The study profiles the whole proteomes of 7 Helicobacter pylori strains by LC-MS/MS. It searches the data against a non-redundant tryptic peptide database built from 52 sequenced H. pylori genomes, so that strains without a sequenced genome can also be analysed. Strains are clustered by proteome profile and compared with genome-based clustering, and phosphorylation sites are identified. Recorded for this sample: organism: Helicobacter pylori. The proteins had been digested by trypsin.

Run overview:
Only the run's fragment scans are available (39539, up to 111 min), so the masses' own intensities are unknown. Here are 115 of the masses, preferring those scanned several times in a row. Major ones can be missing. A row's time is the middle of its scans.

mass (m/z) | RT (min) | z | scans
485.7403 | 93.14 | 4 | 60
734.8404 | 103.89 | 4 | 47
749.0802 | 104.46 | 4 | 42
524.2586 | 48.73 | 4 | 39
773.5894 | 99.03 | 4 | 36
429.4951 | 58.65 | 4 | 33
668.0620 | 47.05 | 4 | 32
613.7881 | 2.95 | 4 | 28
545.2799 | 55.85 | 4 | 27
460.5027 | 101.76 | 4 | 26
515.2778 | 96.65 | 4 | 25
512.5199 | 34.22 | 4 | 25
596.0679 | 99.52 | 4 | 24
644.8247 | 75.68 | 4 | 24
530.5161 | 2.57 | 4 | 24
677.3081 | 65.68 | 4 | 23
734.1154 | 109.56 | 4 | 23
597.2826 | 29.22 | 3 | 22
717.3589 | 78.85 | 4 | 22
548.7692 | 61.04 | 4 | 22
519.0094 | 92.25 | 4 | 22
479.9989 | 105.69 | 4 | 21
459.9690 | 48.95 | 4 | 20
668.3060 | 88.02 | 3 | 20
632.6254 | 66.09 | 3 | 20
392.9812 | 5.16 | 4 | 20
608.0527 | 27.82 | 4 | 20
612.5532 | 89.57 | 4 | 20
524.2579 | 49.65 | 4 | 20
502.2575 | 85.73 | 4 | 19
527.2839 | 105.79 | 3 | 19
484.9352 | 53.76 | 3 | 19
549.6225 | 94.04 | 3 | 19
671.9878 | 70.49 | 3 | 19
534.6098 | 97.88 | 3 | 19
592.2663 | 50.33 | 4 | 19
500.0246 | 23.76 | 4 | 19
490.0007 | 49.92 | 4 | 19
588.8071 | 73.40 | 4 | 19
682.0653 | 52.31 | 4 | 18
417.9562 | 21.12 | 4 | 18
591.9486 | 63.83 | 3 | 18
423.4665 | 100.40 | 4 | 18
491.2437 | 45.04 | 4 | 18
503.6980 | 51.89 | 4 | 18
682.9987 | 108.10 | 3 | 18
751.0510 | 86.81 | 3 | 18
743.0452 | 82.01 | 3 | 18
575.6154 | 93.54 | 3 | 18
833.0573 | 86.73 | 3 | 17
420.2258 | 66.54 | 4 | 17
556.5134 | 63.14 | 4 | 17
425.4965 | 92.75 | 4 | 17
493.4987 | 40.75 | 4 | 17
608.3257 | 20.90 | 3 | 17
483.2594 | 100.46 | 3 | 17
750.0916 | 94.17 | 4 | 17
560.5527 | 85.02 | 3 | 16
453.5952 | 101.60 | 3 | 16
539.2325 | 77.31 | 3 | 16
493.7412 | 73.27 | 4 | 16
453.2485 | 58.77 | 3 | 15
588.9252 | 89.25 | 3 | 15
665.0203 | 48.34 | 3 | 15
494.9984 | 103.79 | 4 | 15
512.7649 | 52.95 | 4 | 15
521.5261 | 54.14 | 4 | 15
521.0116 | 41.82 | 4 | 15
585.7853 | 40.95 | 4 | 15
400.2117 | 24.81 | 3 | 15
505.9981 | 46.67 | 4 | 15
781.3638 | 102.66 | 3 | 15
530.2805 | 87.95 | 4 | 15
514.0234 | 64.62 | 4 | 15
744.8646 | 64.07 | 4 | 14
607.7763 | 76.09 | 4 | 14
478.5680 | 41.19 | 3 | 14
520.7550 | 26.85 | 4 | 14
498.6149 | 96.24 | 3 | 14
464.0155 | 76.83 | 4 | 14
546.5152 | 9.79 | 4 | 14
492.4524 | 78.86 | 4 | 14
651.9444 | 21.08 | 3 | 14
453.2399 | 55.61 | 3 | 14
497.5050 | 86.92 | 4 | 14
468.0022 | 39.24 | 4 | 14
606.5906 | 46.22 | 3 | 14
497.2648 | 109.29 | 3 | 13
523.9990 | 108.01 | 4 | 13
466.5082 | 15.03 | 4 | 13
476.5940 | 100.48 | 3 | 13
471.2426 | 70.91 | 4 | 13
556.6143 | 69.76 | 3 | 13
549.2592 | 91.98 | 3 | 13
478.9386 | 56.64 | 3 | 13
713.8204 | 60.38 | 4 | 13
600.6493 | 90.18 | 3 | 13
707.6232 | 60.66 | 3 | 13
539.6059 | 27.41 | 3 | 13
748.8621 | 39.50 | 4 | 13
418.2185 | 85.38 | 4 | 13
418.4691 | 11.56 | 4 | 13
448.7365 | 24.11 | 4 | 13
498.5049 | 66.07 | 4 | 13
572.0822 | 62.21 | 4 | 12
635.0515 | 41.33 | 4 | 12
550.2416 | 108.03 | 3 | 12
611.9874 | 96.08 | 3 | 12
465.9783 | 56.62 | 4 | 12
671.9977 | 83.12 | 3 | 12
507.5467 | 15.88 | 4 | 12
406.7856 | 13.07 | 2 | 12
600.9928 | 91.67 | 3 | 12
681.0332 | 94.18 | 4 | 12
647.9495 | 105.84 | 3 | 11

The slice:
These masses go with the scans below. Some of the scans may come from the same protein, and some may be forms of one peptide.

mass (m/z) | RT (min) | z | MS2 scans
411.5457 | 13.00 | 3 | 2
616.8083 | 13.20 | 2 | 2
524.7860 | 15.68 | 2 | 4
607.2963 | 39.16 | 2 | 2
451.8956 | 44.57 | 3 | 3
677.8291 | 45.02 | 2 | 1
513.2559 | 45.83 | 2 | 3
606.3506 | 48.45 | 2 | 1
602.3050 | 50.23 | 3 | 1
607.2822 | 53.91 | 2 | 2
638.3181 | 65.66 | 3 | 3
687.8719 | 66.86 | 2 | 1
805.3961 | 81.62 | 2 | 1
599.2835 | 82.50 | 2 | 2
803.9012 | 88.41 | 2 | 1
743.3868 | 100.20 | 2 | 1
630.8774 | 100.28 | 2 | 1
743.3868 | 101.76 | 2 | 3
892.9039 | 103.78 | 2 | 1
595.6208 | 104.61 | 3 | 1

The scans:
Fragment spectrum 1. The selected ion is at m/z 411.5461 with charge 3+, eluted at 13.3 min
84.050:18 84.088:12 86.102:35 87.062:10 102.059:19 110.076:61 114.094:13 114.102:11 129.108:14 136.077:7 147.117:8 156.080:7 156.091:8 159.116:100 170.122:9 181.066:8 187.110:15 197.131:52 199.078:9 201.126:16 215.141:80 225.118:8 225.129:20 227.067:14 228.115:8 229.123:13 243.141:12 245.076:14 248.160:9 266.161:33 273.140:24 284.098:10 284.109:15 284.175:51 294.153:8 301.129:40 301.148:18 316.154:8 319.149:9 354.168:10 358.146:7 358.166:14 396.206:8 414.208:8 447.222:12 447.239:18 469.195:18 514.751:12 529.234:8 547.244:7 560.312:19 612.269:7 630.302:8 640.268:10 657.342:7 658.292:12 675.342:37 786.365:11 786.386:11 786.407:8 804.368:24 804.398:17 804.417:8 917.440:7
Candidate sequences:
1) SVELEDLYHK [0.99]
Protein: HP0268 domain-containing protein (B0X41_04110, A0A024C6E8)
Labelled peaks:
147.117: y1
284.175: y2
447.239: y3
560.312: y4
675.342: y5
804.398: y6
917.440: y7
187.110: b2
316.154: b3
786.386: b7
266.161: y2-H2O
657.342: y5-H2O
514.751: y8-H2O++
159.116: a2
358.166: internal LED
102.059: immonium E
136.077: immonium Y

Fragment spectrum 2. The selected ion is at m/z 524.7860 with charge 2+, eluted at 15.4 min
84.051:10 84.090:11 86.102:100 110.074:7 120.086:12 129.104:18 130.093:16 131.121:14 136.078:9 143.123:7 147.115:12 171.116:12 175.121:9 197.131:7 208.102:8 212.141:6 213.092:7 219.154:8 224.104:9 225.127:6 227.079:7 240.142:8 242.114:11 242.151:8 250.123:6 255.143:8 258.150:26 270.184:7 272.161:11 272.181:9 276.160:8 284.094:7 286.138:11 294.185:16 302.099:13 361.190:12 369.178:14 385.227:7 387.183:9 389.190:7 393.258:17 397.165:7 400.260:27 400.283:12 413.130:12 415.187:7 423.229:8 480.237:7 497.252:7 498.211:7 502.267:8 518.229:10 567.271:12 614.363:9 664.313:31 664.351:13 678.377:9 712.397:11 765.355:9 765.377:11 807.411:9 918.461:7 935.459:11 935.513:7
Candidate sequences:
1) LGITPSGFEK [0.99]
Protein: Carboxynorspermidine/carboxyspermidine decarboxylase (BB451_00485, A0AB73SFN7)
Labelled peaks:
147.115: y1
276.160: y2
423.229: y3
480.237: y4
567.271: y5
664.313: y6
765.377: y7
935.459: y9
171.116: b2
129.104: y1-H2O
258.150: y2-H2O
918.461: y9-NH3
143.123: a2

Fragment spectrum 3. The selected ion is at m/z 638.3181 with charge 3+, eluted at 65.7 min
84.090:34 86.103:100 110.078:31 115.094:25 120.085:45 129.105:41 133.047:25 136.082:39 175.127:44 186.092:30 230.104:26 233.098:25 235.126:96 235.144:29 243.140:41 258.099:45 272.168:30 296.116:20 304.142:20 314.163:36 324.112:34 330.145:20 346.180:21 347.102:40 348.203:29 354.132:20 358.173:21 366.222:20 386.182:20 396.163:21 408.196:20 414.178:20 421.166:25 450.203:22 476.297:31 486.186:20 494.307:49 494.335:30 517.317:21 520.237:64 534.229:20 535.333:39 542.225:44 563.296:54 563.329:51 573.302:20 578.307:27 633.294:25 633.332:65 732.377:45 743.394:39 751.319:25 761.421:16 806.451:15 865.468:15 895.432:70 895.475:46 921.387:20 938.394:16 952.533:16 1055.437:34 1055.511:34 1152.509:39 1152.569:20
Candidate sequences:
1) KYSAIPTPC[Carbamidomethyl]YVLESER [0.90]
Protein: Carboxynorspermidine/carboxyspermidine decarboxylase (BB451_00485, A0AB73SFN7)
Labelled peaks:
520.237: y4
633.332: y5
732.377: y6
895.432: y7
1055.511: y8
1152.509: y9
563.329: b5
761.421: b7
358.173: y6-NH3++
743.394: b7-H2O
535.333: a5

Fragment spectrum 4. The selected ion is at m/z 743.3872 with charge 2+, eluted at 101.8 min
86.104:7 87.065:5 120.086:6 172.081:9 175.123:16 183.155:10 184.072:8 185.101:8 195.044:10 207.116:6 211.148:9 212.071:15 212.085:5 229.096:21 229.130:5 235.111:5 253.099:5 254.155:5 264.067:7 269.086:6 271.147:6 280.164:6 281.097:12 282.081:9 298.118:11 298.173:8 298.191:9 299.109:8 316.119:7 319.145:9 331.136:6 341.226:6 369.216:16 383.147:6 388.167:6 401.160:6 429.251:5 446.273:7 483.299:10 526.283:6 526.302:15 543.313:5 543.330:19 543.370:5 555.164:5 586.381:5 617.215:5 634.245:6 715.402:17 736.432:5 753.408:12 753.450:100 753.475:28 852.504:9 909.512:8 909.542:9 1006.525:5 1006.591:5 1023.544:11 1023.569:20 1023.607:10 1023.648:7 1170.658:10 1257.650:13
Candidate sequences:
1) NNSFNGVPLPSLAR [0.99]
Protein: a variant or close relative of Carboxynorspermidine/carboxyspermidine decarboxylase (BB451_00485, A0AB73SFN7)
Labelled peaks:
175.123: y1
446.273: y4
543.330: y5
753.450: y7
852.504: y8
909.542: y9
1023.607: y10
1170.658: y11
1257.650: y12
229.096: b2
316.119: b3
634.245: b6
229.130: y2-NH3
341.226: y3-H2O
429.251: y4-NH3
526.302: y5-NH3
736.432: y7-NH3
1006.591: y10-NH3
212.071: b2-NH3
298.118: b3-H2O
299.109: b3-NH3
617.215: b6-NH3
280.164: internal LPS-H2O
298.173: internal LPS
369.216: internal PSLA

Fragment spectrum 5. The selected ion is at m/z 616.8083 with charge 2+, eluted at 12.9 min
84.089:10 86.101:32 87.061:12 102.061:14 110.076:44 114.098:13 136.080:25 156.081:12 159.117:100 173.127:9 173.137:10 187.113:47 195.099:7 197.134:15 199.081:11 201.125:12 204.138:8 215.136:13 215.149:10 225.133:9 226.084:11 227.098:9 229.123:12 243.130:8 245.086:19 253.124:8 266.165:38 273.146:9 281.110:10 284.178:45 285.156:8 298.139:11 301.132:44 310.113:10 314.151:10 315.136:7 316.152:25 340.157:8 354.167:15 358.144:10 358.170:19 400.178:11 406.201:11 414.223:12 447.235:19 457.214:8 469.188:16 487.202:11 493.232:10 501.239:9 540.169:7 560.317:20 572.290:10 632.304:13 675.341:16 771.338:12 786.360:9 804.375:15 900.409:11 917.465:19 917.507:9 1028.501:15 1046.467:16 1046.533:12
Same neutral mass as scan 1, at another charge and at about the same time. Shared peaks include that scan's b2, b3, y2, y3, y4 and y5.
Candidate sequences:
1) SVELEDLYHK [0.99]
Protein: HP0268 domain-containing protein (B0X41_04110, A0A024C6E8)
Labelled peaks:
284.178: y2
447.235: y3
560.317: y4
675.341: y5
804.375: y6
917.465: y7
1046.533: y8
187.113: b2
316.152: b3
786.360: b7
266.165: y2-H2O
1028.501: y8-H2O
298.139: b3-H2O
159.117: a2
487.202: internal ELED

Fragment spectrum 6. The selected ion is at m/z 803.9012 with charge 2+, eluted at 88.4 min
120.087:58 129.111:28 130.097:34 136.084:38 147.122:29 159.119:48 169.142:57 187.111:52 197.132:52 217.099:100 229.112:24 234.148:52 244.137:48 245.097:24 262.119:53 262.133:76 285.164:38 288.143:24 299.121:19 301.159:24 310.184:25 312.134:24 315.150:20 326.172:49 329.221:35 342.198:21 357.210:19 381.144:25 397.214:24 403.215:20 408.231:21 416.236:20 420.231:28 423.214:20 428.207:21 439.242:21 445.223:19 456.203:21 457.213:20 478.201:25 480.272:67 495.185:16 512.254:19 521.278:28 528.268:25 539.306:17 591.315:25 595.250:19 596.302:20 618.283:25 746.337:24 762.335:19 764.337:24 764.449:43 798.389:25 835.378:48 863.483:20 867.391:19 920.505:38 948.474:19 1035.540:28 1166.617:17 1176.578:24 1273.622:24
Candidate sequences:
1) FNAPVEIAQDTWSK as its M+1 isotope [0.85]
2) another sequence or form [0.15]
Protein: ATP F0F1 synthase subunit delta (HK440_06300, A0AAE7DVF9)
Labelled peaks:
234.148: y2
420.231: y3
521.278: y4
764.337: y6
835.378: y7
948.474: y8
1176.578: y10
1273.622: y11
262.119: b2
618.283: y5-H2O
746.337: y6-H2O
245.097: b2-NH3
315.150: b3-H2O
512.254: b5-NH3
326.172: internal PVE
342.198: internal VEI
428.207: internal IAQD

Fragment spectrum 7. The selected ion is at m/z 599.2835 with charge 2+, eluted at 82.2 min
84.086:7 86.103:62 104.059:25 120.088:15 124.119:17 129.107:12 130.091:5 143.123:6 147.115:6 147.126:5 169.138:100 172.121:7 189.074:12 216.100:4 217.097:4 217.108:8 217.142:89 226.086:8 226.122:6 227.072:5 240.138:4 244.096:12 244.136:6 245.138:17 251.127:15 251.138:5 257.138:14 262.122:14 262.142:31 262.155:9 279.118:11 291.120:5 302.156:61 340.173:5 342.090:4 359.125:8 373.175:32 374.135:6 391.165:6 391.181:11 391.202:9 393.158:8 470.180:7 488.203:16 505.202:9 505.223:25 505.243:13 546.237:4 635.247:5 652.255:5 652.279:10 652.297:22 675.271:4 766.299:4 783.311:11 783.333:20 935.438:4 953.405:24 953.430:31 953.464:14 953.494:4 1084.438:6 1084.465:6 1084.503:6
Candidate sequences:
1) IMGLMFNEDK [0.99]
Protein: Chaperone protein DnaK (dnaK, P55994)
Labelled peaks:
147.115: y1
262.142: y2
391.181: y3
505.223: y4
652.297: y5
783.333: y6
953.430: y8
1084.465: y9
245.138: b2
302.156: b3
130.091: y1-NH3
244.136: y2-H2O
373.175: y3-H2O
488.203: y4-NH3
635.247: y5-NH3
766.299: y6-NH3
935.438: y8-H2O
217.142: a2
216.100: internal NE-CO
226.086: internal NE-H2O
244.096: internal NE
262.122: internal FN
279.118: internal MF
359.125: internal NED
391.165: internal FNE
393.158: internal MFN

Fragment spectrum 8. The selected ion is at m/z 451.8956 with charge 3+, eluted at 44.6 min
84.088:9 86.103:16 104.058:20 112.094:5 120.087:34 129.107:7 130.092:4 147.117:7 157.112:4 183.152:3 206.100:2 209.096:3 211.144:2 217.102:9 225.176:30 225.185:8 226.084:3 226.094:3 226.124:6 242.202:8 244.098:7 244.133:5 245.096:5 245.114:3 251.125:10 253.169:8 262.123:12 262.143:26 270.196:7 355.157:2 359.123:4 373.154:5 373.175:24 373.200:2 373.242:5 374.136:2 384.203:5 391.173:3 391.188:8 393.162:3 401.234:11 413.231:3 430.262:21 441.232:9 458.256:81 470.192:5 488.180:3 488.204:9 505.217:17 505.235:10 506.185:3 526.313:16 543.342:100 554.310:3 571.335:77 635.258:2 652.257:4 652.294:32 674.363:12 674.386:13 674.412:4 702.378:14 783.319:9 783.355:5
Compared with scan 7, the neutral mass is about 156.11 Da heavier. The peaks in common include scan 7's y1, y2, y3, y4, y5 and y6.
Candidate sequences:
1) RIMGLMFNEDK [0.99]
Protein: Chaperone protein DnaK (dnaK, P55994)
Labelled peaks:
147.117: y1
262.143: y2
391.188: y3
505.217: y4
652.294: y5
783.319: y6
270.196: b2
401.234: b3
458.256: b4
571.335: b5
702.378: b6
244.133: y2-H2O
245.114: y2-NH3
373.175: y3-H2O
488.204: y4-NH3
635.258: y5-NH3
253.169: b2-NH3
384.203: b3-NH3
441.232: b4-NH3
554.310: b5-NH3
242.202: a2
373.242: a3
430.262: a4
543.342: a5
674.386: a6
226.084: internal NE-H2O
244.098: internal NE
262.123: internal FN
359.123: internal NED
393.162: internal MFN
506.185: internal FNED

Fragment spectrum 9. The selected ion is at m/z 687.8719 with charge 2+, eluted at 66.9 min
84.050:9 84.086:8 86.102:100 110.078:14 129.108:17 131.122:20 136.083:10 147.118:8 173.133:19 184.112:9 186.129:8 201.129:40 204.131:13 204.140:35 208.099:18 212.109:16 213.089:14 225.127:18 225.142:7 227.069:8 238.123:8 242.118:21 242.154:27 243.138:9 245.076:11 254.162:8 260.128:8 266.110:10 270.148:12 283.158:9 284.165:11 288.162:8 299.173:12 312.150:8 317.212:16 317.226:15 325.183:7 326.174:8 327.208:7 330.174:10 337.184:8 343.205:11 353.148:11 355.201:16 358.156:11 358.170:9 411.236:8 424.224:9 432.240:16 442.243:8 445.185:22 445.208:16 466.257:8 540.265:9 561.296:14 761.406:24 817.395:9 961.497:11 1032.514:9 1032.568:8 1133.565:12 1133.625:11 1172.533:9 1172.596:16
Candidate sequences:
1) IQTASLSLEDIGK [0.99]
Protein: Efflux RND transporter permease subunit (EC547_05420, A0AB37UZN3)
Labelled peaks:
147.118: y1
204.131: y2
317.212: y3
432.240: y4
561.296: y5
761.406: y7
961.497: y9
1032.568: y10
1133.625: y11
242.154: b2
343.205: b3
186.129: y2-H2O
225.127: b2-NH3
325.183: b3-H2O
326.174: b3-NH3
242.118: internal TAS-H2O
260.128: internal TAS
270.148: internal SLS-H2O
288.162: internal SLS
330.174: internal SLE
358.170: internal LED

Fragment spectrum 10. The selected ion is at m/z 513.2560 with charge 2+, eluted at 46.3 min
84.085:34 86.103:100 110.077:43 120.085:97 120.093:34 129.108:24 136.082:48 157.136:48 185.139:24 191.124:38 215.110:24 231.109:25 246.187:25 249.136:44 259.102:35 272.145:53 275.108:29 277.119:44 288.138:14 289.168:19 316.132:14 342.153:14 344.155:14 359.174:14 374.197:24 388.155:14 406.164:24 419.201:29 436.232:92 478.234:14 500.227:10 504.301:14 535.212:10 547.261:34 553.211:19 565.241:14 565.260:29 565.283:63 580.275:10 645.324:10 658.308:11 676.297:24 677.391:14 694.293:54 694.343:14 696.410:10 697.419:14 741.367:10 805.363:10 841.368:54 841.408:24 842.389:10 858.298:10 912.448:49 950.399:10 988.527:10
Candidate sequences:
1) LAFEEFGGR [0.99]
Protein: Carboxynorspermidine/carboxyspermidine decarboxylase (BB451_00485, A0AB73SFN7)
Labelled peaks:
289.168: y3
436.232: y4
565.283: y5
694.293: y6
841.368: y7
912.448: y8
215.110: y2-NH3
272.145: y3-NH3
419.201: y4-NH3
547.261: y5-H2O
676.297: y6-H2O
157.136: a2
388.155: internal FEE-H2O
406.164: internal FEE
120.085: immonium F

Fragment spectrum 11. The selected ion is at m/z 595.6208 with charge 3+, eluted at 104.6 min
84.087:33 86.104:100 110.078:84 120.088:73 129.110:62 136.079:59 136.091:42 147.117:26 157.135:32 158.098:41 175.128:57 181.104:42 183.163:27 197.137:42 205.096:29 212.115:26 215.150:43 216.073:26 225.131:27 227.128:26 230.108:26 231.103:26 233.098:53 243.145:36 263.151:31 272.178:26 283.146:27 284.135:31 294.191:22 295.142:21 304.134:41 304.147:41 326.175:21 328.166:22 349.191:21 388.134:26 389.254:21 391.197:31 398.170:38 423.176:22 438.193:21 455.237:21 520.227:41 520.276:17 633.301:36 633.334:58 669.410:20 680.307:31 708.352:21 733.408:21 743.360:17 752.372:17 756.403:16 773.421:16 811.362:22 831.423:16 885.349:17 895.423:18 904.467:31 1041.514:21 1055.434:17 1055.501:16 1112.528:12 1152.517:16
Compared with scan 3, the neutral mass is about 128.09 Da lighter. Shared peaks include scan 3's y4, y7 and y8. Shifted by that mass: that scan's b7 to 633.334 (b6 here).
Candidate sequences:
1) YSAIPTPC[Carbamidomethyl]YVLESER [0.90]
Protein: Carboxynorspermidine/carboxyspermidine decarboxylase (BB451_00485, A0AB73SFN7)
Labelled peaks:
391.197: y3
520.227: y4
895.423: y7
1055.501: y8
633.334: b6
1152.517: b10
158.098: y1-NH3
233.098: b2-H2O
304.134: b3-H2O
136.079: a1
129.110: immonium R

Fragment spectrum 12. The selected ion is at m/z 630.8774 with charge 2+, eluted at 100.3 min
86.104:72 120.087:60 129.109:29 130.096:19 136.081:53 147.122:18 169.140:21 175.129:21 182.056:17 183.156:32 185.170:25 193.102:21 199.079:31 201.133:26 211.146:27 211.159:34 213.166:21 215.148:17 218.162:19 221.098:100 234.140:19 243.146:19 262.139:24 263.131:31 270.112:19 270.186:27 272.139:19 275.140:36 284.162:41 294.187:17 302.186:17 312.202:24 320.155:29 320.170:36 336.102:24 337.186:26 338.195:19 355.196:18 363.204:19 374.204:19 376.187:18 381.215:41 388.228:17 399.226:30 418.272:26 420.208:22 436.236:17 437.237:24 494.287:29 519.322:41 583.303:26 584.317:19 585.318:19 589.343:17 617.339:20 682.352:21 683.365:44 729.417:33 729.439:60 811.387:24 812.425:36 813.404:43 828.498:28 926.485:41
Candidate sequences:
1) YGVLVPITSIAK [0.99]
Protein: Efflux RND transporter permease subunit (EC547_05420, A0AB37UZN3)
Labelled peaks:
418.272: y4
519.322: y5
729.439: y7
828.498: y8
221.098: b2
320.155: b3
136.081: a1
193.102: a2

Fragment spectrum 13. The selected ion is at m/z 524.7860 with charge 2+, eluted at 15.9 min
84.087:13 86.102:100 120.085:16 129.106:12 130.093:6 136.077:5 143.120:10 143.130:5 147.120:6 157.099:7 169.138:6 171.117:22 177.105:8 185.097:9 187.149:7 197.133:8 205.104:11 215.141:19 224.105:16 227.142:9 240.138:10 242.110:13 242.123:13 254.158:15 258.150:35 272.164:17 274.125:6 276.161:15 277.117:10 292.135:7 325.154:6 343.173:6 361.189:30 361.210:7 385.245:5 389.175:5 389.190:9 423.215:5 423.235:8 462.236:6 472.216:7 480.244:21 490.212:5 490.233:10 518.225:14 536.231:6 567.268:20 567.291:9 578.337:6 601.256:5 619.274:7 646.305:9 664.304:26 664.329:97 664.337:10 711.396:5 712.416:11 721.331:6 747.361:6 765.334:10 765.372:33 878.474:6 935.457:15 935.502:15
The same precursor as scan 2. The peaks in common include that scan's b2, y2, y4, y5, y6 and y7.
Candidate sequences:
1) LGITPSGFEK [0.99]
Protein: Carboxynorspermidine/carboxyspermidine decarboxylase (BB451_00485, A0AB73SFN7)
Labelled peaks:
276.161: y2
423.215: y3
480.244: y4
567.268: y5
664.329: y6
765.372: y7
878.474: y8
935.502: y9
171.117: b2
385.245: b4
258.150: y2-H2O
462.236: y4-H2O
646.305: y6-H2O
747.361: y7-H2O
143.120: a2
224.105: internal PSG-H2O
242.110: internal PSG
272.164: internal GIT
518.225: internal PSGFE

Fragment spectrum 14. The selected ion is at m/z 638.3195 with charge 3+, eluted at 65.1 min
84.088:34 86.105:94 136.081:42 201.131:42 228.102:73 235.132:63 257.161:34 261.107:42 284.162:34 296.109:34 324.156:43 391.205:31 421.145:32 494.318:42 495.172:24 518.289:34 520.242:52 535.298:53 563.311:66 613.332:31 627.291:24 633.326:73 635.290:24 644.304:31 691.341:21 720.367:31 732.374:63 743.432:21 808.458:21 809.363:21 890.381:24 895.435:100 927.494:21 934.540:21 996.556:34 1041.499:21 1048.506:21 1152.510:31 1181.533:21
The same precursor as scan 3. Shared peaks include scan 3's y4, y5, y6, y7 and y9.
Candidate sequences:
1) KYSAIPTPC[Carbamidomethyl]YVLESER [0.99]
Protein: Carboxynorspermidine/carboxyspermidine decarboxylase (BB451_00485, A0AB73SFN7)
Labelled peaks:
391.205: y3
520.242: y4
633.326: y5
732.374: y6
895.435: y7
1152.510: y9
627.291: y10++
563.311: b5
1181.533: b10
743.432: b7-H2O
421.145: internal PC[Carbamidomethyl]Y

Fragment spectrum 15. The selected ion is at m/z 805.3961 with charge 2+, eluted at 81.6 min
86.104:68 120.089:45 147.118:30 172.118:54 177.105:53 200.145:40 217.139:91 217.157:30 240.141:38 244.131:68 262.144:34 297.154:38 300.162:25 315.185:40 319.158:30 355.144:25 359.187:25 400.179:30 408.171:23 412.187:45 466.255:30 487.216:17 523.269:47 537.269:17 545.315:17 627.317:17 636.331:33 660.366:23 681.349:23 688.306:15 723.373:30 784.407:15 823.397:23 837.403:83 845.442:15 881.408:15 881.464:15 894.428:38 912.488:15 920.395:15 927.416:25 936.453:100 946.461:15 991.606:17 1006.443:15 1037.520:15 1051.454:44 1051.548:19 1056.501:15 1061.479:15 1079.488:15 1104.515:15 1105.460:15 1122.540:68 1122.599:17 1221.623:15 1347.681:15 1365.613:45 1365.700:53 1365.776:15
Candidate sequences:
1) MISGVADVNSIGGFSR [0.99]
Protein: Efflux RND transporter permease subunit (EC547_05420, A0AB37UZN3)
Labelled peaks:
262.144: y2
466.255: y4
523.269: y5
636.331: y6
723.373: y7
837.403: y8
936.453: y9
1051.548: y10
1122.540: y11
1221.623: y12
1365.700: y14
244.131: y2-H2O
1104.515: y11-H2O
1347.681: y14-H2O
217.139: a2
400.179: internal ADVN

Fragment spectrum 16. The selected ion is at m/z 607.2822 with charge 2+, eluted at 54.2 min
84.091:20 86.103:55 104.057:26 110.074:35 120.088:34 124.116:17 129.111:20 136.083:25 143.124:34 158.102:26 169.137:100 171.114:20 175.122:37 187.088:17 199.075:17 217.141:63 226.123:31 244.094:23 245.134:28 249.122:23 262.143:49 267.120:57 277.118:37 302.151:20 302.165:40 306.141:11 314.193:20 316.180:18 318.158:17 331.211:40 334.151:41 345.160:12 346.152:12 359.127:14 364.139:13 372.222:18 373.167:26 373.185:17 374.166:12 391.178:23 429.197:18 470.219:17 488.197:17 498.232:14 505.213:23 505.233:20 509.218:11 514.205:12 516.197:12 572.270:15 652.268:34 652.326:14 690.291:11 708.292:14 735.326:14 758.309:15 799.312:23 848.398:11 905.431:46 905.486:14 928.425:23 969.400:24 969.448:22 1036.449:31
Relative to scan 7, this peptide measures about 16.00 Da heavier. The peaks in common include scan 7's b2, b3, y2, y3 and y4. Shifted by that mass: that scan's y6 to 799.312, y8 to 969.448.
Candidate sequences:
1) IMGLM[Oxidation]FNEDK [0.99]
Protein: Chaperone protein DnaK (dnaK, P55994)
Labelled peaks:
262.143: y2
391.178: y3
505.233: y4
652.268: y5
799.312: y6
969.448: y8
245.134: b2
302.151: b3
373.167: y3-H2O
374.166: y3-NH3
488.197: y4-NH3
735.326: y6-CH4SO
905.431: y8-CH4SO
217.141: a2

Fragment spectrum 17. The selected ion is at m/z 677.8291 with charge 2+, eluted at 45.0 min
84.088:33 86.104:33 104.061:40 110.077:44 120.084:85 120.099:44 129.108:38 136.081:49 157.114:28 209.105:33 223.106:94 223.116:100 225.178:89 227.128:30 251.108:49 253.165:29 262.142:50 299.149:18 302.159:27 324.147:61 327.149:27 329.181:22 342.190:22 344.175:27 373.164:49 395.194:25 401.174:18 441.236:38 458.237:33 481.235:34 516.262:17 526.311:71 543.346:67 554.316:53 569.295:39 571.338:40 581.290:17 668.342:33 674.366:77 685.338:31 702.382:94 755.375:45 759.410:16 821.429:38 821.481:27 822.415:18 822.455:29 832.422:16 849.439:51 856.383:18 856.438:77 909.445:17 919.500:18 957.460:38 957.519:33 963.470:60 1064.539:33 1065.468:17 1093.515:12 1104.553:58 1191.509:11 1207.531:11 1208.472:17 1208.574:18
Candidate sequences:
1) RIMGLMFDEDK [0.98]
Protein: Chaperone protein DnaK (dnaK, P55994) (or a close relative)
Labelled peaks:
262.142: y2
327.149: y5++
458.237: b4
571.338: b5
702.382: b6
849.439: b7
1093.515: b9
1208.574: b10
373.164: y3-H2O
253.165: b2-NH3
441.236: b4-NH3
554.316: b5-NH3
685.338: b6-NH3
832.422: b7-NH3
1191.509: b10-NH3
543.346: a5
302.159: internal IMG

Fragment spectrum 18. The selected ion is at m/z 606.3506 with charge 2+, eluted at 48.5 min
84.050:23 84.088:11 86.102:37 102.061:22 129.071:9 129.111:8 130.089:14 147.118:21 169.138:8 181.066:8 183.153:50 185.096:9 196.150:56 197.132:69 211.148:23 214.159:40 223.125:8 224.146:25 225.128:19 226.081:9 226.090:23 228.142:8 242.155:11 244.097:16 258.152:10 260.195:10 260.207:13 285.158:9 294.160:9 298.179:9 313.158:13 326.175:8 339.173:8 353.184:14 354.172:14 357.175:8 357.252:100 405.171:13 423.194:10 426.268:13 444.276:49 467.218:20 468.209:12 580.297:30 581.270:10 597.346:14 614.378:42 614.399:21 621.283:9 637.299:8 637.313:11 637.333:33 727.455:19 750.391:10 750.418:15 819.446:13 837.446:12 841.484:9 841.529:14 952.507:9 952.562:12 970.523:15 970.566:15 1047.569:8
Candidate sequences:
1) QLENLGLSPIK [0.99]
Protein: Carboxynorspermidine/carboxyspermidine decarboxylase (BB451_00485, A0AB73SFN7)
Labelled peaks:
147.118: y1
260.195: y2
357.252: y3
444.276: y4
614.378: y6
727.455: y7
841.529: y8
970.566: y9
242.155: b2
952.507: b9
130.089: y1-NH3
426.268: y4-H2O
952.562: y9-H2O
224.146: b2-H2O
225.128: b2-NH3
353.184: b3-H2O
354.172: b3-NH3
467.218: b4-H2O
468.209: b4-NH3
580.297: b5-H2O
581.270: b5-NH3
637.333: b6-H2O
750.418: b7-H2O
837.446: b8-H2O
1047.569: b10-H2O
214.159: a2
597.346: p-H2O++
183.153: internal PI-CO
185.096: internal SP
211.148: internal PI
226.081: internal EN-H2O
244.097: internal EN
285.158: internal NLG
298.179: internal LSP
357.175: internal LEN

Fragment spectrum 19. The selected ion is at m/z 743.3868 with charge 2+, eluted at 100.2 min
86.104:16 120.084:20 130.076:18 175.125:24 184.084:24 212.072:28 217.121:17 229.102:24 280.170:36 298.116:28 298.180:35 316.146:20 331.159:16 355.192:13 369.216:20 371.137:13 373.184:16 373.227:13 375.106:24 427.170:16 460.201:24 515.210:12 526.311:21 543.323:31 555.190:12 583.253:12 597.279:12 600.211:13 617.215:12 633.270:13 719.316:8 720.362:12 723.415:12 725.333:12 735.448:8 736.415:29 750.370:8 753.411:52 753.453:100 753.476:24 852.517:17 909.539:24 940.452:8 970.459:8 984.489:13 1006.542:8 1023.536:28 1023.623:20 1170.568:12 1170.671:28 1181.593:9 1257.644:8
The same precursor as scan 4, but 2 min earlier. Shared peaks include scan 4's b2, y1, y5, y7, y8, y9, y10 and y11.
Candidate sequences:
1) NNSFNGVPLPSLAR [0.99]
Protein: a variant or close relative of Carboxynorspermidine/carboxyspermidine decarboxylase (BB451_00485, A0AB73SFN7)
Labelled peaks:
175.125: y1
543.323: y5
753.453: y7
852.517: y8
909.539: y9
1023.623: y10
1170.671: y11
229.102: b2
526.311: y5-NH3
735.448: y7-H2O
736.415: y7-NH3
1006.542: y10-NH3
212.072: b2-NH3
298.116: b3-H2O
617.215: b6-NH3
280.170: internal LPS-H2O
298.180: internal LPS
369.216: internal PSLA

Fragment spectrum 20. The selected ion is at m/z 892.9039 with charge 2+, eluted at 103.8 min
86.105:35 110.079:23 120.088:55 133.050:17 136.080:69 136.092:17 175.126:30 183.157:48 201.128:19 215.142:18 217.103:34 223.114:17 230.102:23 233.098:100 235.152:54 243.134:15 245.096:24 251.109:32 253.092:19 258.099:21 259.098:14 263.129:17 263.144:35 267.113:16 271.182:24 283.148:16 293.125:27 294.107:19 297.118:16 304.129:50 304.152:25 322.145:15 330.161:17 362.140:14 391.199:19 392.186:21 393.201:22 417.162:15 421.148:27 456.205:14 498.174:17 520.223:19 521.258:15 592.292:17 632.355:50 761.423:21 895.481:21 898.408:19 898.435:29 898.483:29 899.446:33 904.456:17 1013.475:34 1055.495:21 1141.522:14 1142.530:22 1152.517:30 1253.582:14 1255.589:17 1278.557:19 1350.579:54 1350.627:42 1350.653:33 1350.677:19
Same neutral mass as scan 11, in a different charge state. The peaks in common include that scan's b10, y3, y4 and y8.
Candidate sequences:
1) YSAIPTPC[Carbamidomethyl]YVLESER [0.90]
Protein: Carboxynorspermidine/carboxyspermidine decarboxylase (BB451_00485, A0AB73SFN7)
Labelled peaks:
175.126: y1
304.152: y2
391.199: y3
520.223: y4
895.481: y7
1055.495: y8
1253.582: y10
1350.627: y11
251.109: b2
322.145: b3
1152.517: b10
233.098: b2-H2O
304.129: b3-H2O
136.080: a1
223.114: a2

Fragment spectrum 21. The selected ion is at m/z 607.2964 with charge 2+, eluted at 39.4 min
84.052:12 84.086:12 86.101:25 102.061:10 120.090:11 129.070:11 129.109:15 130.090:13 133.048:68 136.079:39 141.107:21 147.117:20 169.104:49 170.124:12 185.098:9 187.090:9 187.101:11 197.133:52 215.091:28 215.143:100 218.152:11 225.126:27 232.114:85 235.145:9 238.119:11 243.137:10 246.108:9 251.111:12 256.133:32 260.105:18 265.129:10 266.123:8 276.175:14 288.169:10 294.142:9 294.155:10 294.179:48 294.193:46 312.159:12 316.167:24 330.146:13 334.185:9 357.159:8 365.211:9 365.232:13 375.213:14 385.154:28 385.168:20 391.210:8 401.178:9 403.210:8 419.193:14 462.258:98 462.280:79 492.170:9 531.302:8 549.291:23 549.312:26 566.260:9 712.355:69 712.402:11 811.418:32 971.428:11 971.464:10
Candidate sequences:
1) EIC[Carbamidomethyl]VYSPAFK [0.99]
Protein: Carboxynorspermidine/carboxyspermidine decarboxylase (BB451_00485, A0AB73SFN7)
Labelled peaks:
147.117: y1
294.179: y2
365.211: y3
462.280: y4
549.312: y5
712.355: y6
811.418: y7
971.464: y8
243.137: b2
130.090: y1-NH3
276.175: y2-H2O
531.302: y5-H2O
225.126: b2-H2O
385.154: b3-H2O
215.143: a2
238.119: internal SPA-H2O
256.133: internal SPA
316.167: internal PAF
419.193: internal YSPA

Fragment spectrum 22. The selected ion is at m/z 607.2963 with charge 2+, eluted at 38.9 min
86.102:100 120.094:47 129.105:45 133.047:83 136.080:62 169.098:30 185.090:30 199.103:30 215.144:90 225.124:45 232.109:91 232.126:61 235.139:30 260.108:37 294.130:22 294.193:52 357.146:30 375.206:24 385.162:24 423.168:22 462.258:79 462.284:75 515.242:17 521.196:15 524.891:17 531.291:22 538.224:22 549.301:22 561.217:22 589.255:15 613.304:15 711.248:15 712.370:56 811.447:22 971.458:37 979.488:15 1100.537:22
The same precursor as scan 21. Recurring here: that scan's y4, y5, y6 and y8.
Candidate sequences:
1) EIC[Carbamidomethyl]VYSPAFK [0.99]
Protein: Carboxynorspermidine/carboxyspermidine decarboxylase (BB451_00485, A0AB73SFN7)
Labelled peaks:
294.193: y2
462.284: y4
549.301: y5
712.370: y6
811.447: y7
971.458: y8
129.105: y1-H2O
531.291: y5-H2O
225.124: b2-H2O
385.162: b3-H2O
215.144: a2
423.168: internal C[Carbamidomethyl]VY
133.047: immonium C(cam)

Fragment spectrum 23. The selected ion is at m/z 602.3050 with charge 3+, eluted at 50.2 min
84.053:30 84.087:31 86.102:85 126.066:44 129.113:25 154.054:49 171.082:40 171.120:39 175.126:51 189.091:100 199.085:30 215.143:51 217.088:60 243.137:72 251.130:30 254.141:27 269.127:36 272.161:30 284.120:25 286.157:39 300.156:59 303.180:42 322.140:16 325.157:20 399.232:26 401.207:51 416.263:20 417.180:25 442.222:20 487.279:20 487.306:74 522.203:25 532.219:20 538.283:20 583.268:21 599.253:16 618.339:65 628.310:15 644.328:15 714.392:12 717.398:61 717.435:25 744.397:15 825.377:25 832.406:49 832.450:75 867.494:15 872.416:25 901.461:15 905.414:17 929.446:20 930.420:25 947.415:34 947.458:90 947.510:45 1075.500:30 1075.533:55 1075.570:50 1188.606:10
Candidate sequences:
1) SETGIEIKN[Deamidated]DVMALQR [0.99]
Protein: Chaperone protein DnaK (dnaK, P55994)
Labelled peaks:
303.180: y2
416.263: y3
487.306: y4
618.339: y5
717.398: y6
832.450: y7
947.458: y8
1075.570: y9
538.283: y9++
1188.606: y10
744.397: y13++
217.088: b2
286.157: y2-NH3
399.232: y3-NH3
929.446: y8-H2O
930.420: y8-NH3
599.253: b6-H2O
189.091: a2
272.161: internal TGI
300.156: internal GIE
401.207: internal ETGI
417.180: internal DVMA
129.113: immonium R

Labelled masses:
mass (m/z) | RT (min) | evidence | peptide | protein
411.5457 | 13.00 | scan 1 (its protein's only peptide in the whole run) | SVELEDLYHK | HP0268 domain-containing protein (A0A024C6E8) (rests on one peptide)
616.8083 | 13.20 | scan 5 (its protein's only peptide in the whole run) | SVELEDLYHK | HP0268 domain-containing protein (A0A024C6E8) (rests on one peptide)
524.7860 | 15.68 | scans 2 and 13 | LGITPSGFEK | Carboxynorspermidine/carboxyspermidine decarboxylase (A0AB73SFN7)
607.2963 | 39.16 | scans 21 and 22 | EIC[Carbamidomethyl]VYSPAFK | Carboxynorspermidine/carboxyspermidine decarboxylase (A0AB73SFN7)
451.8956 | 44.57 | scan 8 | RIMGLMFNEDK | dnaK
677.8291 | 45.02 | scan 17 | RIMGLMFDEDK | dnaK (or a close relative)
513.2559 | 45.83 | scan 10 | LAFEEFGGR | Carboxynorspermidine/carboxyspermidine decarboxylase (A0AB73SFN7)
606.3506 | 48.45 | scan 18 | QLENLGLSPIK | Carboxynorspermidine/carboxyspermidine decarboxylase (A0AB73SFN7)
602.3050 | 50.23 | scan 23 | SETGIEIKN[Deamidated]DVMALQR | dnaK
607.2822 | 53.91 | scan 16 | IMGLM[Oxidation]FNEDK | dnaK
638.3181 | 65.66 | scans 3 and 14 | KYSAIPTPC[Carbamidomethyl]YVLESER | Carboxynorspermidine/carboxyspermidine decarboxylase (A0AB73SFN7)
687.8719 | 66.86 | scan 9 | IQTASLSLEDIGK | Efflux RND transporter permease subunit (A0AB37UZN3)
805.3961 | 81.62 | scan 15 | MISGVADVNSIGGFSR | Efflux RND transporter permease subunit (A0AB37UZN3)
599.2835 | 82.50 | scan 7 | IMGLMFNEDK | dnaK
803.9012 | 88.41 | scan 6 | FNAPVEIAQDTWSK as its M+1 isotope | ATP F0F1 synthase subunit delta (A0AAE7DVF9)
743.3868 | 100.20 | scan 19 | NNSFNGVPLPSLAR | a variant or close relative of Carboxynorspermidine/carboxyspermidine decarboxylase (A0AB73SFN7)
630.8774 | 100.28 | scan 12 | YGVLVPITSIAK | Efflux RND transporter permease subunit (A0AB37UZN3)
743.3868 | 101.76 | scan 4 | NNSFNGVPLPSLAR | a variant or close relative of Carboxynorspermidine/carboxyspermidine decarboxylase (A0AB73SFN7)
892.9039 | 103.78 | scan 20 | YSAIPTPC[Carbamidomethyl]YVLESER | Carboxynorspermidine/carboxyspermidine decarboxylase (A0AB73SFN7)
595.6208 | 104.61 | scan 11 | YSAIPTPC[Carbamidomethyl]YVLESER | Carboxynorspermidine/carboxyspermidine decarboxylase (A0AB73SFN7)

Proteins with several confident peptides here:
- Scans 2, 3, 4, 10, 11, 13, 14, 18, 19, 20, 21 and 22: 7 peptides of Carboxynorspermidine/carboxyspermidine decarboxylase (BB451_00485, A0AB73SFN7) or of its close relatives.
- Scans 7, 8, 16, 17 and 23: 4 peptides of Chaperone protein DnaK (dnaK, P55994). These scans cover residues 71-81 and 240-255 of its 620 residues. 1 of the peptides could also come from a close relative.
- Scans 9, 12 and 15: 3 peptides of Efflux RND transporter permease subunit (EC547_05420, A0AB37UZN3). These scans cover residues 168-183, 231-243 and 778-789 of its 1020 residues.